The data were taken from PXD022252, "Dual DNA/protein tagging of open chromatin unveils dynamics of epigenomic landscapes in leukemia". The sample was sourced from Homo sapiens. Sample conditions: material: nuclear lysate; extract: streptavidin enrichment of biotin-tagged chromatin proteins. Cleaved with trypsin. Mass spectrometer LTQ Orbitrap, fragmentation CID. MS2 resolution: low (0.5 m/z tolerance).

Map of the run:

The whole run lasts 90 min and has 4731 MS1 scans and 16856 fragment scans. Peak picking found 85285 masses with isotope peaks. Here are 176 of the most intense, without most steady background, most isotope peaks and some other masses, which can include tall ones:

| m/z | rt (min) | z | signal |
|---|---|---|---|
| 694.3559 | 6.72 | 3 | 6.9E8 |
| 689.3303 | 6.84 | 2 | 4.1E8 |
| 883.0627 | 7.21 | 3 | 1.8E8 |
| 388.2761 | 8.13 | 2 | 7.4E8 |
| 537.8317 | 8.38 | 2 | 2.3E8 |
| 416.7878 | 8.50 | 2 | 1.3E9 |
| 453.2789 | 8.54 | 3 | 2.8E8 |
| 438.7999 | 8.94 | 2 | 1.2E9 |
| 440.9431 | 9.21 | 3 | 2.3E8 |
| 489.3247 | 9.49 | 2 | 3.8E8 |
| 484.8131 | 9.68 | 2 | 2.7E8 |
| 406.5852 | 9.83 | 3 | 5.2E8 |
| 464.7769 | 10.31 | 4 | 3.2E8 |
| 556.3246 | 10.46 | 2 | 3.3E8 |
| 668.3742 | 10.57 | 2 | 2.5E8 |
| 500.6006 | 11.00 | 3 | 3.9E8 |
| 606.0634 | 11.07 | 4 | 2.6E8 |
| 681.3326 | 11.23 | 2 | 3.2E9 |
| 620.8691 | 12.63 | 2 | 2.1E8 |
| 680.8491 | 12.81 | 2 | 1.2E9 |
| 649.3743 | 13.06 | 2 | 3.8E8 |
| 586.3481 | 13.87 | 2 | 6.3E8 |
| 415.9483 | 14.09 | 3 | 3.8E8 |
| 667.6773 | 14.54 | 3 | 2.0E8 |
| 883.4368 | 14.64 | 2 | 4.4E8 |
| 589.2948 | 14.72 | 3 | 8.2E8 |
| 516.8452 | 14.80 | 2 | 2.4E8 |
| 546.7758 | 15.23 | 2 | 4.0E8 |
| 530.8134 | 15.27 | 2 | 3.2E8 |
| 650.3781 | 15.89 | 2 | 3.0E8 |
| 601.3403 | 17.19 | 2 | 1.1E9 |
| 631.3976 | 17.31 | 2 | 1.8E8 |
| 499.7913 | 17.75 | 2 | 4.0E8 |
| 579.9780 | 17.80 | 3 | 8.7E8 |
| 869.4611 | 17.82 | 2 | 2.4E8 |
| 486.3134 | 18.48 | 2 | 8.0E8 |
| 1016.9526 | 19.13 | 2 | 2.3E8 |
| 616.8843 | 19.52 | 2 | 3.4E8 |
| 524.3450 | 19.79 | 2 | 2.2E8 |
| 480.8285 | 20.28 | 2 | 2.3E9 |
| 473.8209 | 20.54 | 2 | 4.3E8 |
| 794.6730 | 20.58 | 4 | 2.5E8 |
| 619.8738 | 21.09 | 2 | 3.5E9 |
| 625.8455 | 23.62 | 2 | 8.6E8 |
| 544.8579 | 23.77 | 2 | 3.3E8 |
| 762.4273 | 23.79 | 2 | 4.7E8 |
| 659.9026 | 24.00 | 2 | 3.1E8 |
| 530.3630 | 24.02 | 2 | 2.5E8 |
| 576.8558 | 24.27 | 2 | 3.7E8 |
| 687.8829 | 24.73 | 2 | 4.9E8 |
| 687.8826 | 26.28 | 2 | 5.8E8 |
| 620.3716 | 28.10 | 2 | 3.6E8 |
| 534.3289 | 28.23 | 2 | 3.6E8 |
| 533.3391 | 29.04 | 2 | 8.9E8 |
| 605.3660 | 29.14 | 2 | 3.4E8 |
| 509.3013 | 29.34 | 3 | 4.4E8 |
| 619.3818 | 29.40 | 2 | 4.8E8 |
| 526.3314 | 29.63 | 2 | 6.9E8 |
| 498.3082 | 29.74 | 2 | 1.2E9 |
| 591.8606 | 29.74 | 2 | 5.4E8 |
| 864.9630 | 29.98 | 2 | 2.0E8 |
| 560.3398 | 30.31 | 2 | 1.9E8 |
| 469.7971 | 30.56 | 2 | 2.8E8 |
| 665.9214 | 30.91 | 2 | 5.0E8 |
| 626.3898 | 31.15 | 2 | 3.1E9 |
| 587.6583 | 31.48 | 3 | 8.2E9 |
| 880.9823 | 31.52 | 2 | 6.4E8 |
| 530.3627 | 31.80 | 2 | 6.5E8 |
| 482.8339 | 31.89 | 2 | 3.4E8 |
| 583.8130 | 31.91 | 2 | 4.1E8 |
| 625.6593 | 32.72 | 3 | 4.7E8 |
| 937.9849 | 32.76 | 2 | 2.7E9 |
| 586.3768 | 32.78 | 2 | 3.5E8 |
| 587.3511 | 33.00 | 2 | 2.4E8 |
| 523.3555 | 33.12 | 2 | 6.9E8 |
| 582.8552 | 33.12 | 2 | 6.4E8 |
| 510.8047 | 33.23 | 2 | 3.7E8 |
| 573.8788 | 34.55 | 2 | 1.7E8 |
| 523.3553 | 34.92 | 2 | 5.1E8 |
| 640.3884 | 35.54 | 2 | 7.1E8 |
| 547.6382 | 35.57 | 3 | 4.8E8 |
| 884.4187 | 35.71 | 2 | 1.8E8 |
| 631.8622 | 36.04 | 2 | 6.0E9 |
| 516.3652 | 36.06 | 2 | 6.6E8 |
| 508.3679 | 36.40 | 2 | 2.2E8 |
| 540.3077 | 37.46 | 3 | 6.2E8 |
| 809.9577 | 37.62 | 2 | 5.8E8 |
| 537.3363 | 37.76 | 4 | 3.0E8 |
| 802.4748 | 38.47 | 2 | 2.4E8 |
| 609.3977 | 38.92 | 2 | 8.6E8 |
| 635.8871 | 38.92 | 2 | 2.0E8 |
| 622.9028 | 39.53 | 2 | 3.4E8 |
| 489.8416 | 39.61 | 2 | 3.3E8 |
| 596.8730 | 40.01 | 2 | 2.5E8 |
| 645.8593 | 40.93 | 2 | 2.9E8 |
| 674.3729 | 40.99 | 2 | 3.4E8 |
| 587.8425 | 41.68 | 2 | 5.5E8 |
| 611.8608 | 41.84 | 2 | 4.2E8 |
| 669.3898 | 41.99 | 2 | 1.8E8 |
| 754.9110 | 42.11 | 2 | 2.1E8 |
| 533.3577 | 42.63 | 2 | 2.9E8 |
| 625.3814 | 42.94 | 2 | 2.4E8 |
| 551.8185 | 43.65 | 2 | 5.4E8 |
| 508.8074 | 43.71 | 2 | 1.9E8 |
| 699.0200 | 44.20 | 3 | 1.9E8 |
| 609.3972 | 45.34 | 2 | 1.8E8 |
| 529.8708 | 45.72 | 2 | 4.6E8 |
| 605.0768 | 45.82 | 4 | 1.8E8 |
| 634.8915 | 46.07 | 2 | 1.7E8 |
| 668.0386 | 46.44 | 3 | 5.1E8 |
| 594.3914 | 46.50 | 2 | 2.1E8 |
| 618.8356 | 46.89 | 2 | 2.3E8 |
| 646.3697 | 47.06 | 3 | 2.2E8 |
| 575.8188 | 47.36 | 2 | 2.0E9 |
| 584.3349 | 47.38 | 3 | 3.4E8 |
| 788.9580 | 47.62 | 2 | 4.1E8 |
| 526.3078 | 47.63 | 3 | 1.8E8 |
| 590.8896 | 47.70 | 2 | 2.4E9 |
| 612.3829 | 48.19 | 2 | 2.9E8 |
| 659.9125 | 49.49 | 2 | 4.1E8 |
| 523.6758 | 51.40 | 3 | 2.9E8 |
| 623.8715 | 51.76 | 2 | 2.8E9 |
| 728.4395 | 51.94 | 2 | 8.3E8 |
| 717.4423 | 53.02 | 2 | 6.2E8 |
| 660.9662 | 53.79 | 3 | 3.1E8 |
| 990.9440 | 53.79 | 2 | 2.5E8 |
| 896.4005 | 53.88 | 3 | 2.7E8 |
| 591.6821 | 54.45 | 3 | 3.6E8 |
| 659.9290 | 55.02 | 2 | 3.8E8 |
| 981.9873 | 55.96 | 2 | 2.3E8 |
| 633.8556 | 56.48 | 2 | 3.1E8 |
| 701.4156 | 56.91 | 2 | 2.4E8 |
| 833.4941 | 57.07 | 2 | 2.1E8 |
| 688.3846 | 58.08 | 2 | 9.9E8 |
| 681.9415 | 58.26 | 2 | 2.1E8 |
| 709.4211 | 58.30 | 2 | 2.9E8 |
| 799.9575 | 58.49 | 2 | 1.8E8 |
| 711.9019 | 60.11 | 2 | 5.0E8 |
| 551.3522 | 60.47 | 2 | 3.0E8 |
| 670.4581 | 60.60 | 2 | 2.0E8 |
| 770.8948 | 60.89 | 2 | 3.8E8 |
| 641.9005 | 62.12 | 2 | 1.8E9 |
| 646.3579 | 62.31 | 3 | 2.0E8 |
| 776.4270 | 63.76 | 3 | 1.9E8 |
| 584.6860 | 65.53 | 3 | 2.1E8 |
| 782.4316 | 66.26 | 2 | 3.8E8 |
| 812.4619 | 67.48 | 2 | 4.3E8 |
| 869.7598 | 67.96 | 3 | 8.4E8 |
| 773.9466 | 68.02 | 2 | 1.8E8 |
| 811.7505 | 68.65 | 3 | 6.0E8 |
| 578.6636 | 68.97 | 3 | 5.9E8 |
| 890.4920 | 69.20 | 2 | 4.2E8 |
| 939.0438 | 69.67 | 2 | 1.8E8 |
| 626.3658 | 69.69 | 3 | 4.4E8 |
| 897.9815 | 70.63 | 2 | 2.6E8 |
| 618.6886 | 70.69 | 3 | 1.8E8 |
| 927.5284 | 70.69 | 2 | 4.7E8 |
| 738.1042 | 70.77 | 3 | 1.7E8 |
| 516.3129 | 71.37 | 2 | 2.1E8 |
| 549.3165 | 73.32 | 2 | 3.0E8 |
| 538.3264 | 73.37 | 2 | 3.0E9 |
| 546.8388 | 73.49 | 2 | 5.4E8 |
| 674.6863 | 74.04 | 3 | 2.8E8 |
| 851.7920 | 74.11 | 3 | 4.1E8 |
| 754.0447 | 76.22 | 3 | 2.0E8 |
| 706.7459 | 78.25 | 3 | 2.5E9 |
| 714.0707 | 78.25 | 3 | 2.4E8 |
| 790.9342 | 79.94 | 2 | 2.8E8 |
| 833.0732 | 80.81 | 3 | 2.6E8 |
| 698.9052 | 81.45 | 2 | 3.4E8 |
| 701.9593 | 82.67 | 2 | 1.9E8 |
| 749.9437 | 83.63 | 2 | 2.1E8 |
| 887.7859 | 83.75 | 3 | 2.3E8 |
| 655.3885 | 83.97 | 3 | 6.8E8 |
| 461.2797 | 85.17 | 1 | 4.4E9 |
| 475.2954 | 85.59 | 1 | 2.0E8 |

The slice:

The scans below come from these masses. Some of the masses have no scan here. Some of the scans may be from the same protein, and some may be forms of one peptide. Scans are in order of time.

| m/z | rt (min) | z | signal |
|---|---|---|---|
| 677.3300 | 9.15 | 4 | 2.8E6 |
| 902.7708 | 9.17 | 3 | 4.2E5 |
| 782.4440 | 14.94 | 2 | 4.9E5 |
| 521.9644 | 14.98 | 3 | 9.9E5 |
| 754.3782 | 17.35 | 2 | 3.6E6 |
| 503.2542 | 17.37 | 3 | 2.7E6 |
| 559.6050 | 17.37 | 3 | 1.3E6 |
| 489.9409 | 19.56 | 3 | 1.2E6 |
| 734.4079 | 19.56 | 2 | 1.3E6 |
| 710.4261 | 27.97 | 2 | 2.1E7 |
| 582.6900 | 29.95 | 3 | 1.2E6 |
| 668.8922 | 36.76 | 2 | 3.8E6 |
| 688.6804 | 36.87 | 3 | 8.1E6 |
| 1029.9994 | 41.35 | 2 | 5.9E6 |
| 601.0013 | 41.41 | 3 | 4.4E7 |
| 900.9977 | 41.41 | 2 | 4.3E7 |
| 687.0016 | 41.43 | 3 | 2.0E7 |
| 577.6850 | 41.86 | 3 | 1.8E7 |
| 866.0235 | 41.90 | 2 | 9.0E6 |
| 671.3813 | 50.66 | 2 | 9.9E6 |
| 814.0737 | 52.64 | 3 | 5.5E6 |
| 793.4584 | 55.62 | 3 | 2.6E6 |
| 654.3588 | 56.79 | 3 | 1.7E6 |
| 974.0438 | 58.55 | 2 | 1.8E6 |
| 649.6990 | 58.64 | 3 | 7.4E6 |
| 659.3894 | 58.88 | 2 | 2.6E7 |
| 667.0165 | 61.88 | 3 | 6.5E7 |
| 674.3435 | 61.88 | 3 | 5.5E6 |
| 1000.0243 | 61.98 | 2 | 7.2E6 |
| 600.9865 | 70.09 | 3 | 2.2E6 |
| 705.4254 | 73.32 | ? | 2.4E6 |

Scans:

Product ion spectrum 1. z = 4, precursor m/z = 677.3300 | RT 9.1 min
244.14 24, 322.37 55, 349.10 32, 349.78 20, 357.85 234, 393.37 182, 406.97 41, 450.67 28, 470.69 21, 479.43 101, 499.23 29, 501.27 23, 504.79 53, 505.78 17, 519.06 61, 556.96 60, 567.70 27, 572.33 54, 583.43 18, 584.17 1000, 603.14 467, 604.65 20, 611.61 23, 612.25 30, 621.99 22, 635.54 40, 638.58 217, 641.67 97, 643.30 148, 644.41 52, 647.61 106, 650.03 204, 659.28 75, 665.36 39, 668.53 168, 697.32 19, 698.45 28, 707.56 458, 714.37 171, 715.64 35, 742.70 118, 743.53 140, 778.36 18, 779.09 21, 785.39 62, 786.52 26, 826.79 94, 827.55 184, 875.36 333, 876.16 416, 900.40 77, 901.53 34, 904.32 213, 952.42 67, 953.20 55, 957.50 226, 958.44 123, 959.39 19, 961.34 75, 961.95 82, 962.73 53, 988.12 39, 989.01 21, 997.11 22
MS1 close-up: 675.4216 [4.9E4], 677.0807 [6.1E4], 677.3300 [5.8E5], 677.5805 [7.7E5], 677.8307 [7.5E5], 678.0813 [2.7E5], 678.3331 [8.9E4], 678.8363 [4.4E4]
Putative peptide: (+229.16)-EAAAAAADGPPAADGEDGQDPHSK(+229.16) (0.99)
Peak labels:
357.85 → b6++
393.37 → b7++
479.43 → b9++
501.27 → b3
572.33 → b4
584.17 → y15+++
603.14 → y16+++ or b12-H2O++
638.58 → b13-H2O++
641.67 → y17+++
643.30 → b5
644.41 → b5 13C
647.61 → b13++
650.03 → y10++
697.32 → y4
707.56 → y11++
714.37 → b6
742.70 → y12++
785.39 → b7
786.52 → b7 13C
826.79 → y14++
875.36 → y15++
900.40 → b8
901.53 → b8 13C
904.32 → y16++
957.50 → b9
958.44 → b9 13C
961.34 → y17++

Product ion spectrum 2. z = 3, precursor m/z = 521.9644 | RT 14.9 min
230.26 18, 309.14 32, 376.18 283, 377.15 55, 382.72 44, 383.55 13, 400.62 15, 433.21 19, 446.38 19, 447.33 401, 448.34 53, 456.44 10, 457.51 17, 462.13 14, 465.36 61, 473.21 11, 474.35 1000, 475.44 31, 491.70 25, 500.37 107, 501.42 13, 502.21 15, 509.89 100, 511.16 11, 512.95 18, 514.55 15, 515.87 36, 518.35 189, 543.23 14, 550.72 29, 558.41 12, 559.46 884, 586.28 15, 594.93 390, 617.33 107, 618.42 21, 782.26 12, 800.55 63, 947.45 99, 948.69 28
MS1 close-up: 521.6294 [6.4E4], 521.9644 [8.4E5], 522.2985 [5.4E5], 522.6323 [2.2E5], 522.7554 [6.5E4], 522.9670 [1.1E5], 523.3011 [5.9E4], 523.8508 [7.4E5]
Putative peptide: (+229.16)-AIEEQM(+15.99)VAAK(+229.16) (0.99)
Peak labels:
309.14 → y4++
376.18 → y1
377.15 → y1 13C
382.72 → y5++
447.33 → y2
448.34 → y2 13C
465.36 → b6-H2O++
474.35 → b6++
500.37 → y3-H2O
501.42 → y3-H2O 13C
518.35 → y3
559.46 → b8++
594.93 → b9++
617.33 → y4
618.42 → y4 13C
800.55 → b5
947.45 → b6

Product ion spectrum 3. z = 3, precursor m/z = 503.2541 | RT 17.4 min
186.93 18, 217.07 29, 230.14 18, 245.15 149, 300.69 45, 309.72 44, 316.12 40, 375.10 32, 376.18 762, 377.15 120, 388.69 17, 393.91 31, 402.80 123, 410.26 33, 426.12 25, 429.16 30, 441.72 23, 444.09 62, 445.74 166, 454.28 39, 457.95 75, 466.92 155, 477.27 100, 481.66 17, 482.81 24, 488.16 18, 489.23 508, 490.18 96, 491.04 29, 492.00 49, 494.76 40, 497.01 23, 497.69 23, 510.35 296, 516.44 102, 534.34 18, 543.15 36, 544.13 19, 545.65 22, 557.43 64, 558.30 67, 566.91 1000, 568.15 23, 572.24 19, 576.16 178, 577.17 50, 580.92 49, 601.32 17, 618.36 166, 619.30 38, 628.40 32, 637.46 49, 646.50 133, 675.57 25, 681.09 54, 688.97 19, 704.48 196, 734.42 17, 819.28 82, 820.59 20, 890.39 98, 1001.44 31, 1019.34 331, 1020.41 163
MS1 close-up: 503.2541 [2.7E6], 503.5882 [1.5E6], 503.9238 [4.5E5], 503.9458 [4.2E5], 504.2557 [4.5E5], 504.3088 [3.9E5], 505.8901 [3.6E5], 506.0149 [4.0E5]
Putative peptide: SEMEVQDAELK(+229.16) (0.99)
Peak labels:
217.07 → b2
245.15 → y2++
309.72 → y3++
376.18 → y1
377.15 → y1 13C
402.80 → y5++
410.26 → b7++
445.74 → b8++
466.92 → y6++
477.27 → b4
489.23 → y2
490.18 → y2 13C
510.35 → b9++
516.44 → y7++
566.91 → b10++
576.16 → b5
577.17 → b5 13C
580.92 → y8++
618.36 → y3
619.30 → y3 13C
646.50 → y9++
704.48 → b6
819.28 → b7
890.39 → b8
1001.44 → b9-H2O
1019.34 → b9
1020.41 → b9 13C

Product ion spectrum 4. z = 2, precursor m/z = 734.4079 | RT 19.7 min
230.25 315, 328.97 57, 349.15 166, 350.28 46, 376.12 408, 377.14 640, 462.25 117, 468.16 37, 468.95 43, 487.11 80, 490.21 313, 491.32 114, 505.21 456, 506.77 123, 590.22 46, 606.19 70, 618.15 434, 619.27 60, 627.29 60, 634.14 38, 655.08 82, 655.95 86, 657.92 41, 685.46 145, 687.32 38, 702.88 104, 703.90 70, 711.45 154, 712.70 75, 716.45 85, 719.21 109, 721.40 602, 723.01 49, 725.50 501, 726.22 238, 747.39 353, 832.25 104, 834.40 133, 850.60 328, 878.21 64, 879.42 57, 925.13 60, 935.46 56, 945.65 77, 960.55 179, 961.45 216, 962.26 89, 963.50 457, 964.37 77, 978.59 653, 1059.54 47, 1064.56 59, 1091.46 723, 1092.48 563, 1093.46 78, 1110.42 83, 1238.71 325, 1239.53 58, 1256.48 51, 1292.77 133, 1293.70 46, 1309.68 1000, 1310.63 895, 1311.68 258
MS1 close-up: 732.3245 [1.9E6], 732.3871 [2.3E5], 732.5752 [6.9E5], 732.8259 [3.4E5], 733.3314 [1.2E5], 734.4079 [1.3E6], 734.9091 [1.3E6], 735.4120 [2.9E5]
Putative peptide: (+229.16)-FIQESEEK(+229.16) (0.99)
Peak labels:
349.15 → a1
376.12 → y1
377.14 → b1
462.25 → a2
487.11 → y2-H2O
490.21 → b2
491.32 → b2 13C
505.21 → y2
590.22 → a3
618.15 → b3
619.27 → b3 13C
634.14 → y3
721.40 → y4
725.50 → p-H2O++
726.22 → p-NH3++
747.39 → b4
832.25 → y5-H2O
834.40 → b5
850.60 → y5
935.46 → a6
960.55 → y6-H2O
961.45 → y6-NH3
962.26 → y6-NH3 13C
963.50 → b6
964.37 → b6 13C
978.59 → y6
1064.56 → a7
1091.46 → y7

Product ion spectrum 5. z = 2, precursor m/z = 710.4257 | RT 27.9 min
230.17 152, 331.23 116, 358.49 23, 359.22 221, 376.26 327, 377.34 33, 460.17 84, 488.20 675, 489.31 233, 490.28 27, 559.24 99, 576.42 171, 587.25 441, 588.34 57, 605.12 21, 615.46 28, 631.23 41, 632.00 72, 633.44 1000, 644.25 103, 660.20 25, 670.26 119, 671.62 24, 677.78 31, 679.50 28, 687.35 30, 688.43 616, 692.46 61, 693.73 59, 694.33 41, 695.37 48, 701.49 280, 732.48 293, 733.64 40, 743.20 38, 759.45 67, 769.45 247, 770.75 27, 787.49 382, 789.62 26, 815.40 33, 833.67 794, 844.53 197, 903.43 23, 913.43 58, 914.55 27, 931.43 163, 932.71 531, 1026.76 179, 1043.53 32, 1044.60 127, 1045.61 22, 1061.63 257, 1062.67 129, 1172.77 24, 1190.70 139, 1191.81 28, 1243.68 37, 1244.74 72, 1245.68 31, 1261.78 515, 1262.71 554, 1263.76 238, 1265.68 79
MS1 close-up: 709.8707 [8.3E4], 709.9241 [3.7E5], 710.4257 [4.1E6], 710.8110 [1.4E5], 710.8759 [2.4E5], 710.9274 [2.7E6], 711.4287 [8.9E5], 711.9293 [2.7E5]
Putative peptide: (+229.16)-EEVTVGSLK(+229.16) (0.99)
Peak labels:
331.23 → a1
359.22 → b1
376.26 → y1
377.34 → y1 13C
460.17 → a2
488.20 → b2
559.24 → a3 or y3-NH3
576.42 → y3
587.25 → b3
588.34 → b3 13C
615.46 → y4-H2O
633.44 → y4
688.43 → b4
701.49 → p-H2O++
732.48 → y5
733.64 → y5 13C
759.45 → a5
769.45 → b5-H2O
787.49 → b5
833.67 → y6
844.53 → b6
913.43 → b7-H2O
931.43 → b7
932.71 → y7
1044.60 → b8
1045.61 → b8 13C
1061.63 → y8
1062.67 → y8 13C

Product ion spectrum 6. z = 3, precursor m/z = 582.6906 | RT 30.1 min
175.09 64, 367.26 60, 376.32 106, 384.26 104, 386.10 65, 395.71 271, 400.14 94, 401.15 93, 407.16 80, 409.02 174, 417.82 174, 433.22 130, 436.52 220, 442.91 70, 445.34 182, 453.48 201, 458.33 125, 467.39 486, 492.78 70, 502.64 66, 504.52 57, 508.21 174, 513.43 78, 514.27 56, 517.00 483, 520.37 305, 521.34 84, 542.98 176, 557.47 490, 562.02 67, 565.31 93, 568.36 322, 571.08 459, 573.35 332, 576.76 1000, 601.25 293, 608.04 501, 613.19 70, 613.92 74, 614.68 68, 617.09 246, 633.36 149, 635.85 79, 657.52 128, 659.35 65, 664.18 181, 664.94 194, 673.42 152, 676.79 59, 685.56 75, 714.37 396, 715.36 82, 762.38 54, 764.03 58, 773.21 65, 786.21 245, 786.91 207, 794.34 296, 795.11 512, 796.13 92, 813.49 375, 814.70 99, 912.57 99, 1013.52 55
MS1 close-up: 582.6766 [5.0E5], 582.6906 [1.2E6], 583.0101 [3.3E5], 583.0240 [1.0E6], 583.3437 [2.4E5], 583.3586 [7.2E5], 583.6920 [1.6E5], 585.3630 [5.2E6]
Putative peptide: (+229.16)-RPLHTVVLSLPER (0.99)
Peak labels:
175.09 → y1
367.26 → b4++
384.26 → y10+++ or y3-NH3
386.10 → b1
407.16 → y7++
417.82 → b5++
458.33 → b6-H2O++
467.39 → b6++
517.00 → b7++
568.36 → a3
573.35 → b8++
576.76 → p-H2O+++
601.25 → y5
608.04 → b9-H2O++
617.09 → b9++
673.42 → b10++
714.37 → y6
715.36 → y6 13C
786.91 → b12++
813.49 → y7
912.57 → y8
1013.52 → y9

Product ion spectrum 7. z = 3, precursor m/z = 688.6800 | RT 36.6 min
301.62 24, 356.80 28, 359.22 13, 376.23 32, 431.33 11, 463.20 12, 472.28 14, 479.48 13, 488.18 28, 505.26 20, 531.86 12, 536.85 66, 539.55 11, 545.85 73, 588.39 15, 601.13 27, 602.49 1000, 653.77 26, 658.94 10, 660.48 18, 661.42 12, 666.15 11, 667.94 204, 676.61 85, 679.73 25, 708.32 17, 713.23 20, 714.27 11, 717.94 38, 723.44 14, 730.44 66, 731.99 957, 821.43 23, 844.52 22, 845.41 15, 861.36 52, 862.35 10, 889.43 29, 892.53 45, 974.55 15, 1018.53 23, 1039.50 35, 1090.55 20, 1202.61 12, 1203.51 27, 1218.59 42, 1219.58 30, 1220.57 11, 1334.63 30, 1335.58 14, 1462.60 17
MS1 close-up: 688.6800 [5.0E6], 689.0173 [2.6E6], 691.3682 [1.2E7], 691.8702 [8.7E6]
Putative peptide: (+229.16)-DHMQDSFLMQPEK(+229.16) (0.99)
Peak labels:
301.62 → y3++
376.23 → y1
505.26 → y2
536.85 → b7-H2O++
545.85 → b7++
602.49 → b8++ or y3
667.94 → b9++
730.44 → y4
731.99 → b10++
844.52 → y5-NH3
845.41 → y5-NH3 13C
861.36 → y5
862.35 → y5 13C
974.55 → y6
1203.51 → b8
1334.63 → b9
1335.58 → b9 13C

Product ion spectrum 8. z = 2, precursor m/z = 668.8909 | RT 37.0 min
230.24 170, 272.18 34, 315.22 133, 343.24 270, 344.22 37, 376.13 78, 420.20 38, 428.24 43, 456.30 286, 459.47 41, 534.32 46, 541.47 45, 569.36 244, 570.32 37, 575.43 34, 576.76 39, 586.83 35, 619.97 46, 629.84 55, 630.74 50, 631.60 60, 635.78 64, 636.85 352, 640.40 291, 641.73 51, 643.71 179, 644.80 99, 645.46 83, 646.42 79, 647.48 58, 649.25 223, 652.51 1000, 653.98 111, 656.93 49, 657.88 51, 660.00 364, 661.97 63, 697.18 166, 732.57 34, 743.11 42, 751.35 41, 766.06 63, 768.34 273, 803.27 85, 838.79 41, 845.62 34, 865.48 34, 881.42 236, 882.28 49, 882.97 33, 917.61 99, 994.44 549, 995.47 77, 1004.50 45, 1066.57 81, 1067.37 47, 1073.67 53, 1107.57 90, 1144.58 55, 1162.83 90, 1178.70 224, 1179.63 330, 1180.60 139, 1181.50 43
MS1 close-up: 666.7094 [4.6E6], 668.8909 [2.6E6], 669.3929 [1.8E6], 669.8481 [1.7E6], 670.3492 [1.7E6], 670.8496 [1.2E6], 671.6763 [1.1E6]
Putative peptide: (+229.16)-LLLAYNSSAR (0.99)
Peak labels:
315.22 → a1
343.24 → b1
420.20 → y4
428.24 → a2
456.30 → b2
534.32 → y5
541.47 → a3
569.36 → b3
570.32 → b3 13C
640.40 → b4
660.00 → p-H2O++
697.18 → y6
751.35 → y7-NH3
768.34 → y7
881.42 → y8
882.28 → y8 13C
917.61 → b6
994.44 → y9
995.47 → y9 13C
1004.50 → b7
1073.67 → b8-H2O
1144.58 → b9-H2O

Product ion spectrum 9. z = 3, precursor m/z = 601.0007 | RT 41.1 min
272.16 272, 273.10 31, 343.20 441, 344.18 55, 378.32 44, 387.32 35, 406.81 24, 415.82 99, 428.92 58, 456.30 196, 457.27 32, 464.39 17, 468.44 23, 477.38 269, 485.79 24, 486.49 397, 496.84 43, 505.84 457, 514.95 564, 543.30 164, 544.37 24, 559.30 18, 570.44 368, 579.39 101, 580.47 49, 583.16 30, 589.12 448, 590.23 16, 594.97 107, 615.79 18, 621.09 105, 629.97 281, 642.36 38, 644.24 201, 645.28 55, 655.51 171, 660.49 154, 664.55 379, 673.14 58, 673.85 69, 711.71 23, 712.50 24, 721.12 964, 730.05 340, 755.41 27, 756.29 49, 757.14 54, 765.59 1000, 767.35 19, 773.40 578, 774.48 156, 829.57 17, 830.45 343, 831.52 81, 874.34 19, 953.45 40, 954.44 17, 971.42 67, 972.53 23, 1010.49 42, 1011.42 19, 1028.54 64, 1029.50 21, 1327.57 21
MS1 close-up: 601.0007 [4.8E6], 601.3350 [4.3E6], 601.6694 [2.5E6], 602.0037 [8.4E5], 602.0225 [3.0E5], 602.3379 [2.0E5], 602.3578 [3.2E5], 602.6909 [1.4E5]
Putative peptide: (+229.16)-ITDTIGPTETSIAPR (0.99)
Peak labels:
272.16 → y2
343.20 → y3 or b1
415.82 → b6++
456.30 → y4
457.27 → y4 13C
477.38 → y9-H2O++
486.49 → y9++
505.84 → b8-H2O++ or y10-H2O++
514.95 → y10++ or b8++
543.30 → y5
544.37 → y5 13C
559.30 → b3
570.44 → b9-H2O++
579.39 → b9++
594.97 → p-H2O+++
629.97 → b10++
642.36 → b4-H2O
644.24 → y6
645.28 → y6 13C
660.49 → b4
664.55 → b11-H2O++
721.12 → b12-H2O++ or y14-H2O++
730.05 → y14++ or b12++
765.59 → b13++
773.40 → y7 or b5
830.45 → b6
831.52 → b6 13C
953.45 → y9-H2O
954.44 → y9-H2O 13C
971.42 → y9
972.53 → y9 13C

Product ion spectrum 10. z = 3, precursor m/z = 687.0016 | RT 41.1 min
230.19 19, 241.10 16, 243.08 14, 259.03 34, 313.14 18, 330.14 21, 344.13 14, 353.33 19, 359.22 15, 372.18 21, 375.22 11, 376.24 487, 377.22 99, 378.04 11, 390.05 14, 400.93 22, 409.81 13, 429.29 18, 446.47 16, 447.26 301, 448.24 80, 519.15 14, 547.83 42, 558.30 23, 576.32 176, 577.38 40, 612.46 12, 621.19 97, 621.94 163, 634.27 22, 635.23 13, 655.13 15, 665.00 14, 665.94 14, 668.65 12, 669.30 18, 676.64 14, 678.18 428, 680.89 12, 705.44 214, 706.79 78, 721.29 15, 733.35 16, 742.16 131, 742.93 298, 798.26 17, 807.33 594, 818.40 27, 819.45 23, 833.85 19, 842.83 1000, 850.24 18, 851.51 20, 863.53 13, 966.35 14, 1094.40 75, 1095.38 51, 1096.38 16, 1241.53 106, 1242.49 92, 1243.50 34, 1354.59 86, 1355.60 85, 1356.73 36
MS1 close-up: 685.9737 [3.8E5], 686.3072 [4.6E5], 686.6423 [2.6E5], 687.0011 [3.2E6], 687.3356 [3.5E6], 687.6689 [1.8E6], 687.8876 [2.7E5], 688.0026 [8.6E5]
Putative peptide: (+229.16)-EGSMSEDEFIEEAK(+229.16) (0.99)
Peak labels:
376.24 → y1
377.22 → y1 13C
447.26 → y2
448.24 → y2 13C
558.30 → y3-H2O
576.32 → y3
577.38 → y3 13C
621.19 → b9++
634.27 → b4
678.18 → b10++
705.44 → y4
742.16 → b11++
807.33 → b12++
818.40 → y5
842.83 → b13++
1094.40 → b8
1095.38 → b8 13C
1241.53 → b9
1242.49 → b9 13C
1354.59 → b10
1355.60 → b10 13C

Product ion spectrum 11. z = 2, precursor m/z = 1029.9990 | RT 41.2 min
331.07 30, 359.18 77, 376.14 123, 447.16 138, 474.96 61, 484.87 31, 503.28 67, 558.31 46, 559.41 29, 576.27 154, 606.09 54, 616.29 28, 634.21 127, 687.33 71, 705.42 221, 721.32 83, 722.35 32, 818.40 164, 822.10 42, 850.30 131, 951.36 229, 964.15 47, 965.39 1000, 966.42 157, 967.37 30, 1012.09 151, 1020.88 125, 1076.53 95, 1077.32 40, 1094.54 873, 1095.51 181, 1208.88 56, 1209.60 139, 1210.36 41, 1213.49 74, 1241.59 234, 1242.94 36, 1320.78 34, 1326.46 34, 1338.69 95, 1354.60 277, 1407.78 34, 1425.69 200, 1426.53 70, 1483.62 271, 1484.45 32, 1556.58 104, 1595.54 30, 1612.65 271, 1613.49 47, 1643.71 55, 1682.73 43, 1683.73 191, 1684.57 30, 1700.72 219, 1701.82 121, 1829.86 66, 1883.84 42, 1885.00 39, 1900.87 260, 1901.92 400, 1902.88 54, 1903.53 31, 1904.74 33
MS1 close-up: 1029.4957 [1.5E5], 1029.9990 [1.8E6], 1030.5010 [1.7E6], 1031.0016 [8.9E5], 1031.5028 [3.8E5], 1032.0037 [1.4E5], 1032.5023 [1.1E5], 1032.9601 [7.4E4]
Same neutral mass as scan 10, in a different charge state and at about the same time. Recurring here: scan 10's b4, b9, b10, y1, y2, y3, y4 and y5.
Putative peptide: (+229.16)-EGSMSEDEFIEEAK(+229.16) (0.99)
Peak labels:
331.07 → a1
376.14 → y1
447.16 → y2
503.28 → b3
558.31 → y3-H2O
576.27 → y3
616.29 → b4-H2O
634.21 → b4
687.33 → y4-H2O
705.42 → y4
721.32 → b5
722.35 → b5 13C
818.40 → y5
850.30 → b6
965.39 → b7
966.42 → b7 13C
1020.88 → p-H2O++
1076.53 → y7-H2O
1094.54 → y7
1095.51 → y7 13C
1209.60 → y8
1213.49 → a9
1241.59 → b9
1338.69 → y9
1354.60 → b10
1407.78 → y10-H2O
1425.69 → y10
1426.53 → y10 13C
1483.62 → b11
1484.45 → b11 13C
1556.58 → y11
1612.65 → b12
1613.49 → b12 13C
1643.71 → y12
1682.73 → y13-H2O
1683.73 → b13
1684.57 → b13 13C
1700.72 → y13
1701.82 → y13 13C

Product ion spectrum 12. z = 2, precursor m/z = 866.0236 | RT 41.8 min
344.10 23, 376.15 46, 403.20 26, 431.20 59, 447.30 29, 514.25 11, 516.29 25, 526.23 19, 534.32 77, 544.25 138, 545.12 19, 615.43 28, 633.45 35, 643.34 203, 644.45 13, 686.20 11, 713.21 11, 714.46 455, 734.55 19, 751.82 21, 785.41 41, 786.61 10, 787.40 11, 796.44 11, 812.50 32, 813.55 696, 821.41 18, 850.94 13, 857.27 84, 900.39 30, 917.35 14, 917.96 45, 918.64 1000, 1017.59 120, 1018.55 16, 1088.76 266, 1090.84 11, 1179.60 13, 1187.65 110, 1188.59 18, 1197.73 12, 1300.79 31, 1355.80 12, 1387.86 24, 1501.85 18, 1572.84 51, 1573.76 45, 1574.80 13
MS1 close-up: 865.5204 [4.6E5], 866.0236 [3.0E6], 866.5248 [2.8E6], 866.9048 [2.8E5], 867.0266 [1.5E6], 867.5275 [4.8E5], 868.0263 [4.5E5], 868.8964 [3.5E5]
Putative peptide: (+229.16)-NSLVAVPSTVSAK(+229.16) (0.99)
Peak labels:
344.10 → b1
376.15 → y1
403.20 → a2
431.20 → b2
447.30 → y2
534.32 → y3
544.25 → b3
545.12 → b3 13C
633.45 → y4
643.34 → b4
644.45 → b4 13C
714.46 → b5
785.41 → a6
796.44 → b6-NH3
813.55 → b6
857.27 → p-H2O++
900.39 → y7-H2O
918.64 → y7
1017.59 → y8
1018.55 → y8 13C
1088.76 → y9
1187.65 → y10
1188.59 → y10 13C
1197.73 → b10
1300.79 → y11
1355.80 → b12
1387.86 → y12

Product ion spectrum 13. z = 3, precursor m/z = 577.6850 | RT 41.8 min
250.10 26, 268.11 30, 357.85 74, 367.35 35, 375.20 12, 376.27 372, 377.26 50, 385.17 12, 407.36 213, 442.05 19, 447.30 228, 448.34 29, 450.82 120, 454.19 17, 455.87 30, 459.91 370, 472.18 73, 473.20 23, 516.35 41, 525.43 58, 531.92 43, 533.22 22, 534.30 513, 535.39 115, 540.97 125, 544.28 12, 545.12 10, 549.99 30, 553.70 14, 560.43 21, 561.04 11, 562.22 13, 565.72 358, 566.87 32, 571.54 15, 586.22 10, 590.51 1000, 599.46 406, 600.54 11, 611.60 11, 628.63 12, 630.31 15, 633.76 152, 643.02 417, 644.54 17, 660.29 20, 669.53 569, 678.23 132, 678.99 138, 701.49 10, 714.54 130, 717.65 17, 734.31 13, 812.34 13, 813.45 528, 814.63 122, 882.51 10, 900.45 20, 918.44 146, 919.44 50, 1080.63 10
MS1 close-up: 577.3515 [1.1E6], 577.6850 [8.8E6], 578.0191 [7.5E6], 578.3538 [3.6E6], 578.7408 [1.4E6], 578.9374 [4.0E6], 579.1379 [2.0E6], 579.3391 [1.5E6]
Same neutral mass as scan 12, in a different charge state and at about the same time. Shared peaks include that scan's b5, b6, y1, y2, y3 and y7.
Putative peptide: (+229.16)-NSLVAVPSTVSAK(+229.16) (0.99)
Peak labels:
376.27 → y1
377.26 → y1 13C
407.36 → b6++
447.30 → y2
448.34 → y2 13C
450.82 → y7-H2O++
455.87 → b7++
459.91 → y7++
534.30 → y3
535.39 → y3 13C
540.97 → b9-H2O++
549.99 → b9++
590.51 → b10-H2O++
599.46 → b10++
633.76 → b11-H2O++
643.02 → b11++
669.53 → b12-H2O++
678.23 → b12++
714.54 → b5
813.45 → b6
814.63 → b6 13C
900.45 → y7-H2O
918.44 → y7
919.44 → y7 13C

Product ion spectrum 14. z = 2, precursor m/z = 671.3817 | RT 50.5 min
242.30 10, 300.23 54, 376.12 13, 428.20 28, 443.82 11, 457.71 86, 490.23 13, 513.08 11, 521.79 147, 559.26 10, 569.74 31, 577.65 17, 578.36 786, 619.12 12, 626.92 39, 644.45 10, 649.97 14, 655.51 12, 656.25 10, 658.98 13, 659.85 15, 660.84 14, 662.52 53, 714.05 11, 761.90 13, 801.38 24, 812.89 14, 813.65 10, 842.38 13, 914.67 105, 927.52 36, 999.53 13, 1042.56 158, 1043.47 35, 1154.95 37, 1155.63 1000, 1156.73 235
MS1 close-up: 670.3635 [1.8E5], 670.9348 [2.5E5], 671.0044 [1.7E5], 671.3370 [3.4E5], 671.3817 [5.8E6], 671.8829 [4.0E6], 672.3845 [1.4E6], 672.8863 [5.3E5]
Putative peptide: (+229.16)-SLEQNIQLPA (0.99)
Peak labels:
300.23 → y3
428.20 → y4
662.52 → p-H2O++
801.38 → b5
914.67 → b6
1042.56 → b7
1043.47 → b7 13C
1155.63 → b8
1156.73 → b8 13C

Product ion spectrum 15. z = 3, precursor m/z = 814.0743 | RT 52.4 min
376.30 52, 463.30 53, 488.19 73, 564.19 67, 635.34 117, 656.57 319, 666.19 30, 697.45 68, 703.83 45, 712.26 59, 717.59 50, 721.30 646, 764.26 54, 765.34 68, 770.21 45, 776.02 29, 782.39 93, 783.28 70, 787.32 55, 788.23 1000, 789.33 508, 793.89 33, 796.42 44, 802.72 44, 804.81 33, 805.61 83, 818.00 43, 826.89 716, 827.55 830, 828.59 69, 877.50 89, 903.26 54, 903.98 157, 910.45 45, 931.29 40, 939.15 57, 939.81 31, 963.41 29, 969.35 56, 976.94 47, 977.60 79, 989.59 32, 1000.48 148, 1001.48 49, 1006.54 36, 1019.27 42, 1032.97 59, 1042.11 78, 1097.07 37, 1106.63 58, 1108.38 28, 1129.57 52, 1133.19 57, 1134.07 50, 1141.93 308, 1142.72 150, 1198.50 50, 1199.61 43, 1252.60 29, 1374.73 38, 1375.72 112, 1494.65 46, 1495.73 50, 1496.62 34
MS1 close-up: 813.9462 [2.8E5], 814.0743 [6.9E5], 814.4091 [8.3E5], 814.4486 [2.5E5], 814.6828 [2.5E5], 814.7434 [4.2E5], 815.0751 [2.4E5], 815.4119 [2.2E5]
Putative peptide: (+229.16)-EEGQDPDEIGIELEATSK(+229.16) plus a sodium ion in place of a proton (+21.982 Da), site not determined (0.90)
Peak labels:
376.30 → y1
463.30 → y2
488.19 → b2
564.19 → y3
635.34 → y4
656.57 → y10++
721.30 → y11++
764.26 → y5
782.39 → b12++
788.23 → b5
789.33 → b5 13C
826.89 → y13++
877.50 → y6
976.94 → y16++
989.59 → b16++
1000.48 → b7
1001.48 → b7 13C
1129.57 → b8
1141.93 → y8
1198.50 → y9
1199.61 → y9 13C

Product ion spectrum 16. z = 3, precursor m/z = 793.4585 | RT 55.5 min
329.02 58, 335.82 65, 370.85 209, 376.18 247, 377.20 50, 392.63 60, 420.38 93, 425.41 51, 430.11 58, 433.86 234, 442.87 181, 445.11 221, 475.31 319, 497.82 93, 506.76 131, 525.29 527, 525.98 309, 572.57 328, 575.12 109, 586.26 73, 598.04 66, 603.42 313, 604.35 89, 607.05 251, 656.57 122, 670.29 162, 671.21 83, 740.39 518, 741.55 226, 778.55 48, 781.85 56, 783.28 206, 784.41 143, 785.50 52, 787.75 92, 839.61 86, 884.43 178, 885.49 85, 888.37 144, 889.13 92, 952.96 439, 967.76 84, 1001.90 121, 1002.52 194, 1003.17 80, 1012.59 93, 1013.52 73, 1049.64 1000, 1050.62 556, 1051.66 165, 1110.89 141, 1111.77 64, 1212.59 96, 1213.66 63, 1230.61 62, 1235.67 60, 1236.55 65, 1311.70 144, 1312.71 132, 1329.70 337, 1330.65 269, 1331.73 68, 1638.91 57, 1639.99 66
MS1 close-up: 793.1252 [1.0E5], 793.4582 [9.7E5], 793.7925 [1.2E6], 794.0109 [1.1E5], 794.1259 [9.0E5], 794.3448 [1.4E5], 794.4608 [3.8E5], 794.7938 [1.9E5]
Putative peptide: (+229.16)-SQPQLTQMSVPLVHQVK(+229.16) (0.99)
Peak labels:
335.82 → b4++
370.85 → y4++
376.18 → y1
377.20 → y1 13C
420.38 → y5++
442.87 → b6++
445.11 → b2
475.31 → y2
506.76 → b7++
525.29 → y7++ or b3-NH3
572.57 → b8++
575.12 → y8++
586.26 → y3-NH3
603.42 → y3
604.35 → y3 13C
656.57 → b10-H2O++
670.29 → b4
671.21 → b4 13C
740.39 → y4
741.55 → y4 13C
783.28 → b5
787.75 → p-H2O+++
839.61 → y5
884.43 → b6
885.49 → b6 13C
888.37 → b14++
952.96 → b15++
967.76 → y15++
1002.52 → b16++
1012.59 → b7
1013.52 → b7 13C
1049.64 → y7
1050.62 → y7 13C
1212.59 → b9-H2O
1213.66 → b9-H2O 13C
1230.61 → b9
1235.67 → y9
1311.70 → b10-H2O
1312.71 → b10-H2O 13C
1329.70 → b10
1330.65 → b10 13C
1638.91 → b13
1639.99 → b13 13C

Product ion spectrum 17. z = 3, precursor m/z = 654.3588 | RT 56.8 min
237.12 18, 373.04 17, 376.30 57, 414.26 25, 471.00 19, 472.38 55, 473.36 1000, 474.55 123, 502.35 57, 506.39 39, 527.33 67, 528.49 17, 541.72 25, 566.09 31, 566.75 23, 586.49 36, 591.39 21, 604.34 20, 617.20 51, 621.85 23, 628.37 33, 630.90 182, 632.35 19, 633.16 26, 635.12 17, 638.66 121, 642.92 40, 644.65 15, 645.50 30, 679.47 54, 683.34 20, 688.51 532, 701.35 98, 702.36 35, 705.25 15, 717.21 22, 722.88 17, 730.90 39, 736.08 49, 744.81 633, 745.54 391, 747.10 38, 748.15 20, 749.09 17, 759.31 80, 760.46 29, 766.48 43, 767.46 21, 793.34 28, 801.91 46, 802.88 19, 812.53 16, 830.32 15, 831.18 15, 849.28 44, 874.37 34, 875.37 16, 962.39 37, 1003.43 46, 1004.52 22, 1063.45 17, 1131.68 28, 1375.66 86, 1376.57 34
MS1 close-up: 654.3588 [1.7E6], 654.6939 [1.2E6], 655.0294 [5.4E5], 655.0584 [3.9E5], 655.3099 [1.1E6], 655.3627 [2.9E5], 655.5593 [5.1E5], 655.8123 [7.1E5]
Putative peptide: (+229.16)-AILTMDEQEDLPK(+229.16) (0.99)
Peak labels:
376.30 → y1
414.26 → b2
473.36 → y2
474.55 → y2 13C
502.35 → b7++
527.33 → b3
528.49 → b3 13C
586.49 → y3
621.85 → b9-H2O++
628.37 → b4
630.90 → b9++
679.47 → b10-H2O++
688.51 → b10++
701.35 → y4
702.36 → y4 13C
744.81 → b11++
759.31 → b5
760.46 → b5 13C
793.34 → b12++
874.37 → b6
875.37 → b6 13C
1003.43 → b7
1004.52 → b7 13C
1131.68 → b8
1375.66 → b10
1376.57 → b10 13C

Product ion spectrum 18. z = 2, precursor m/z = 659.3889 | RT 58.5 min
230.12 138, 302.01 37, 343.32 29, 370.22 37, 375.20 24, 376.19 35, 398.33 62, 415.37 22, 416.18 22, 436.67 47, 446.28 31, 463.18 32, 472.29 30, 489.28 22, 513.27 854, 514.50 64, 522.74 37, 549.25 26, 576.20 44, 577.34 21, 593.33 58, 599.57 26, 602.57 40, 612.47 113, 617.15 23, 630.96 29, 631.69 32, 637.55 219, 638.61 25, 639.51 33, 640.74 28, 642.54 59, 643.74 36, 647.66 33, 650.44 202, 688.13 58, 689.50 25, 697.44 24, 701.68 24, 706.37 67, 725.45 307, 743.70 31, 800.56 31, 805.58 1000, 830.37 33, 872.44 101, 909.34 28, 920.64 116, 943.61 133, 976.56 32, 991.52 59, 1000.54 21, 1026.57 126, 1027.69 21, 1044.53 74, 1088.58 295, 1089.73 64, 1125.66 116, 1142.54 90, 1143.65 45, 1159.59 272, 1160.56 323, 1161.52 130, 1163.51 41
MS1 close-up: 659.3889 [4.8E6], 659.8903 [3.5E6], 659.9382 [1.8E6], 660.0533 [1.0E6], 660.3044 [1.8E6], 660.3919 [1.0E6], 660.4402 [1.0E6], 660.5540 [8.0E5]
Putative peptide: (+229.16)-PADVIFATVR (0.99)
Peak labels:
370.22 → a2
375.20 → y3
398.33 → b2
446.28 → y4
513.27 → b3
593.33 → y5
612.47 → b4
650.44 → p-H2O++
689.50 → y6-NH3
706.37 → y6
725.45 → b5
805.58 → y7
872.44 → b6
920.64 → y8
943.61 → b7
991.52 → y9
1026.57 → b8-H2O
1027.69 → b8-H2O 13C
1044.53 → b8
1125.66 → b9-H2O

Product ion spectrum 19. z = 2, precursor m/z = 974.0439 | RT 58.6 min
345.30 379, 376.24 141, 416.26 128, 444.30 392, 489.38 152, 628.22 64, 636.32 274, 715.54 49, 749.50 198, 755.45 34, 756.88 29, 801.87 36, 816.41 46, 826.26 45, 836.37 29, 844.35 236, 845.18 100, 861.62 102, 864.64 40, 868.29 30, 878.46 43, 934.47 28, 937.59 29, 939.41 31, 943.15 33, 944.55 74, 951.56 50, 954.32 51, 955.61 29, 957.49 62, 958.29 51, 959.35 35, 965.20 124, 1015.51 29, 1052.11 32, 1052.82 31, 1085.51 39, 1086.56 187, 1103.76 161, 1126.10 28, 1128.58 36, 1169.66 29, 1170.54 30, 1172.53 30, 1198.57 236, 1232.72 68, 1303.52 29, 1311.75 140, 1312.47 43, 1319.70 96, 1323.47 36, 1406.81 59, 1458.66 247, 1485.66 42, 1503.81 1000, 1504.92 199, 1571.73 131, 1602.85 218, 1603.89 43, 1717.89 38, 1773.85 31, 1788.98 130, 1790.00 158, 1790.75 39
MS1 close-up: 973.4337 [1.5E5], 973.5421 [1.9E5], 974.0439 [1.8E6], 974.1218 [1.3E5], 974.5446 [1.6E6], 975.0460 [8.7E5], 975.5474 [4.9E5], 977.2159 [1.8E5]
Putative peptide: (+229.16)-DVPSSEQPELFLK(+229.16) (0.99)
Peak labels:
345.30 → b1
376.24 → y1
416.26 → a2
444.30 → b2
489.38 → y2
628.22 → b4
636.32 → y3
749.50 → y4
801.87 → y12++
816.41 → a6
844.35 → b6
845.18 → b6 13C
878.46 → y5
944.55 → a7
957.49 → y6-H2O
965.20 → p-H2O++
1086.56 → y7-NH3
1103.76 → y7
1170.54 → a9
1198.57 → b9
1232.72 → y8
1311.75 → b10
1319.70 → y9
1406.81 → y10
1458.66 → b11
1503.81 → y11
1504.92 → y11 13C
1571.73 → b12
1602.85 → y12
1603.89 → y12 13C

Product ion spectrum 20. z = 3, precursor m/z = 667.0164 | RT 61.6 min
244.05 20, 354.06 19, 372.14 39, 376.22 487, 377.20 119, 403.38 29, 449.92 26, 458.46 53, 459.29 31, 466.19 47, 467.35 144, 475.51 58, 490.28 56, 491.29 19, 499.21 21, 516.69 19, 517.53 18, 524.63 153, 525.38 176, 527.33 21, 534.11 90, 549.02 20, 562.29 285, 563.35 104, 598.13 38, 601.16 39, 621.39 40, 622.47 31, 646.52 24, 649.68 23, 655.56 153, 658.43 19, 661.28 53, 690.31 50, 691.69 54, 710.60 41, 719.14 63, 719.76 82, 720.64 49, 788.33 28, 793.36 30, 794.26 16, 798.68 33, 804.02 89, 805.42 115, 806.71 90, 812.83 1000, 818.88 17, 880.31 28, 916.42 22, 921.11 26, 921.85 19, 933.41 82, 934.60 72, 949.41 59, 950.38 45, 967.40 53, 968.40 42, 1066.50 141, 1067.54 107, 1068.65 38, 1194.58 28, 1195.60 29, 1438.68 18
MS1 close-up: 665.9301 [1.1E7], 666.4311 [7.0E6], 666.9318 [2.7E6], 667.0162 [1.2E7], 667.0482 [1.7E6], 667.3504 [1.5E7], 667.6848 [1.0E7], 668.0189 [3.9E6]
Putative peptide: (+229.16)-FIMGDSSVQDQWK(+229.16) (0.99)
Peak labels:
376.22 → y1
403.38 → y4++
467.35 → y5++
490.28 → b2
491.29 → b2 13C
524.63 → b8-H2O++
534.11 → b8++
562.29 → y2
563.35 → y2 13C
621.39 → b3
655.56 → b10++
719.76 → b11++
788.33 → y4-NH3
793.36 → b5
794.26 → b5 13C
805.42 → y4
812.83 → b12++
880.31 → b6
916.42 → y5-NH3
933.41 → y5
949.41 → b7-H2O
950.38 → b7-H2O 13C
967.40 → b7
1066.50 → b8
1067.54 → b8 13C
1194.58 → b9

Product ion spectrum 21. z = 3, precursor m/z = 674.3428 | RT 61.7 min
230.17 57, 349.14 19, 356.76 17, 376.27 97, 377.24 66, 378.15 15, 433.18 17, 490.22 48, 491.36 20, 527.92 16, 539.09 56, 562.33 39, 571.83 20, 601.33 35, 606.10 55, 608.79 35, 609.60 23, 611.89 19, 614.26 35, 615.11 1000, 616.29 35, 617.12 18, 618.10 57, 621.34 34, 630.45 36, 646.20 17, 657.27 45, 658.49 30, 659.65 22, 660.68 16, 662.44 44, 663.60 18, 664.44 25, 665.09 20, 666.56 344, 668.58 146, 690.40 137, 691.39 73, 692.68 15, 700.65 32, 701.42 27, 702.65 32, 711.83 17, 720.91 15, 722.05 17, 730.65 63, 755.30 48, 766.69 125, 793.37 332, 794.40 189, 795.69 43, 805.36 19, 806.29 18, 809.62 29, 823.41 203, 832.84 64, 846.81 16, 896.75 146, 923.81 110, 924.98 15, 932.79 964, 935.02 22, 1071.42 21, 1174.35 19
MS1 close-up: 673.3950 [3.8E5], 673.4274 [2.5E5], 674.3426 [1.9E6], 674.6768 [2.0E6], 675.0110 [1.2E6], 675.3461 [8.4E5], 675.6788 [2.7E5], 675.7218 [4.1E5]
Compared with scan 20, the neutral mass is about 21.98 Da heavier. Recurring here: scan 20's b2, b3, b5, y1 and y2. Moved by the same mass, divided by the ion's charge: that scan's b10++ to 666.56.
Putative peptide: (+229.16)-FIMGDSSVQDQWK(+229.16) plus a sodium ion in place of a proton (+21.982 Da), site not determined (0.90)
Peak labels:
376.27 → y1
377.24 → b1
378.15 → b1 13C
490.22 → b2
491.36 → b2 13C
562.33 → y2
615.11 → y8++
621.34 → b3
657.27 → b10-H2O++
666.56 → b10++
668.58 → p-H2O+++
690.40 → y3
691.39 → y3 13C
766.69 → y11++
793.37 → b5
794.40 → b5 13C

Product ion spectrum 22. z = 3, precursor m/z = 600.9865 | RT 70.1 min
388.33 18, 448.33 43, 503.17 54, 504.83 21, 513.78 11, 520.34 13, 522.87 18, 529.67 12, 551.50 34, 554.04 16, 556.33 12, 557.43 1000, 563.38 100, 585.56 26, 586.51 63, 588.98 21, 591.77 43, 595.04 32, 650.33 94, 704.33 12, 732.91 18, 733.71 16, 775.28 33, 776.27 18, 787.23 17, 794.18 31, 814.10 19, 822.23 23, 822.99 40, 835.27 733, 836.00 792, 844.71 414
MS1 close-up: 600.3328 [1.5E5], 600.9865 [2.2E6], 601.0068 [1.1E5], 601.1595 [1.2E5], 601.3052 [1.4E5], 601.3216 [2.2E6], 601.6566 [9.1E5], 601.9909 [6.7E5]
Putative peptide: no reliable match

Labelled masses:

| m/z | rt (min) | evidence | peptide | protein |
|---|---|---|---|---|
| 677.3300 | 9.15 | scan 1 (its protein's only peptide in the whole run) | (+229.16)-EAAAAAADGPPAADGEDGQDPHSK(+229.16) | TXNDC5 (rests on one peptide) |
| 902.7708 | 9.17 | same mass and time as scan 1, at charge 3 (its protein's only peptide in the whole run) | (+229.16)-EAAAAAADGPPAADGEDGQDPHSK(+229.16) | TXNDC5 (rests on one peptide) |
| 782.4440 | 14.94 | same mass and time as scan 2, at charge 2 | (+229.16)-AIEEQM(+15.99)VAAK(+229.16) | NAT10 |
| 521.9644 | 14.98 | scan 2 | (+229.16)-AIEEQM(+15.99)VAAK(+229.16) | NAT10 |
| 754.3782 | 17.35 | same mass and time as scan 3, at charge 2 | SEMEVQDAELK(+229.16) | PA2G4 |
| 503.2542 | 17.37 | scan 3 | SEMEVQDAELK(+229.16) | PA2G4 |
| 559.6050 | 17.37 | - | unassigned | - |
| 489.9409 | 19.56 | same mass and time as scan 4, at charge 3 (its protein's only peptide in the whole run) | (+229.16)-FIQESEEK(+229.16) | RLF (rests on one peptide) |
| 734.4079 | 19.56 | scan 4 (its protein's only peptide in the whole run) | (+229.16)-FIQESEEK(+229.16) | RLF (rests on one peptide) |
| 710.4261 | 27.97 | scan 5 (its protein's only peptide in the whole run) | (+229.16)-EEVTVGSLK(+229.16) | STING1 (rests on one peptide) |
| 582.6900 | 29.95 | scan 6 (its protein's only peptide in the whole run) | (+229.16)-RPLHTVVLSLPER | CCM2 (rests on one peptide) |
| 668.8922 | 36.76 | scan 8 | (+229.16)-LLLAYNSSAR | INTS4 |
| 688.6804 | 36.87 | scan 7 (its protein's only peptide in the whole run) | (+229.16)-DHMQDSFLMQPEK(+229.16) | ZMYM2 (rests on one peptide) |
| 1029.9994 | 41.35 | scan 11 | (+229.16)-EGSMSEDEFIEEAK(+229.16) | BTK |
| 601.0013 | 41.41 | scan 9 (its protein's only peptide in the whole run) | (+229.16)-ITDTIGPTETSIAPR | BMP2K (rests on one peptide) |
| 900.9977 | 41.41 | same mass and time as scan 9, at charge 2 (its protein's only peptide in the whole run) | (+229.16)-ITDTIGPTETSIAPR | BMP2K (rests on one peptide) |
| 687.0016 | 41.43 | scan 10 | (+229.16)-EGSMSEDEFIEEAK(+229.16) | BTK |
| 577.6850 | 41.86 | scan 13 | (+229.16)-NSLVAVPSTVSAK(+229.16) | PPP2R5C |
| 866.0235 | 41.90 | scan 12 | (+229.16)-NSLVAVPSTVSAK(+229.16) | PPP2R5C |
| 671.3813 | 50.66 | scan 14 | (+229.16)-SLEQNIQLPA | MCM7 |
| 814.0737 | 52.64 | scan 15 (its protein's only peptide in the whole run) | (+229.16)-EEGQDPDEIGIELEATSK(+229.16) + a sodium ion in place of a proton (+21.982 Da) (site open) | SAFB2 (rests on one peptide) |
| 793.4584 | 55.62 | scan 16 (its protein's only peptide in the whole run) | (+229.16)-SQPQLTQMSVPLVHQVK(+229.16) | ZNF592 (rests on one peptide) |
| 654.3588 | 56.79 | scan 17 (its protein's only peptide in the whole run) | (+229.16)-AILTMDEQEDLPK(+229.16) | DAAM1 (rests on one peptide) |
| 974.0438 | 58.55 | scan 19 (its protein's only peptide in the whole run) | (+229.16)-DVPSSEQPELFLK(+229.16) | PPP2R5E (rests on one peptide) |
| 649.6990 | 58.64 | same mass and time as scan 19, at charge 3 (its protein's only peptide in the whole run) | (+229.16)-DVPSSEQPELFLK(+229.16) | PPP2R5E (rests on one peptide) |
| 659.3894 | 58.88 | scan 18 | (+229.16)-PADVIFATVR | MCM7 |
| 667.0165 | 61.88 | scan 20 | (+229.16)-FIMGDSSVQDQWK(+229.16) | PTPN1 |
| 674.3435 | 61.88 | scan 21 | (+229.16)-FIMGDSSVQDQWK(+229.16), carrying a sodium ion in place of a proton (+21.982 Da) at an undetermined site | PTPN1 |
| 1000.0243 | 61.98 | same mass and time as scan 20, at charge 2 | (+229.16)-FIMGDSSVQDQWK(+229.16) | PTPN1 |
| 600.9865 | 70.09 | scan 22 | unassigned | - |
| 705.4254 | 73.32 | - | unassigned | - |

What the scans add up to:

- Scans 14 and 18: 2 peptides of DNA replication licensing factor MCM7 (MCM7, P33993). These scans cover residues 500-509 and 657-666 of its 719 residues.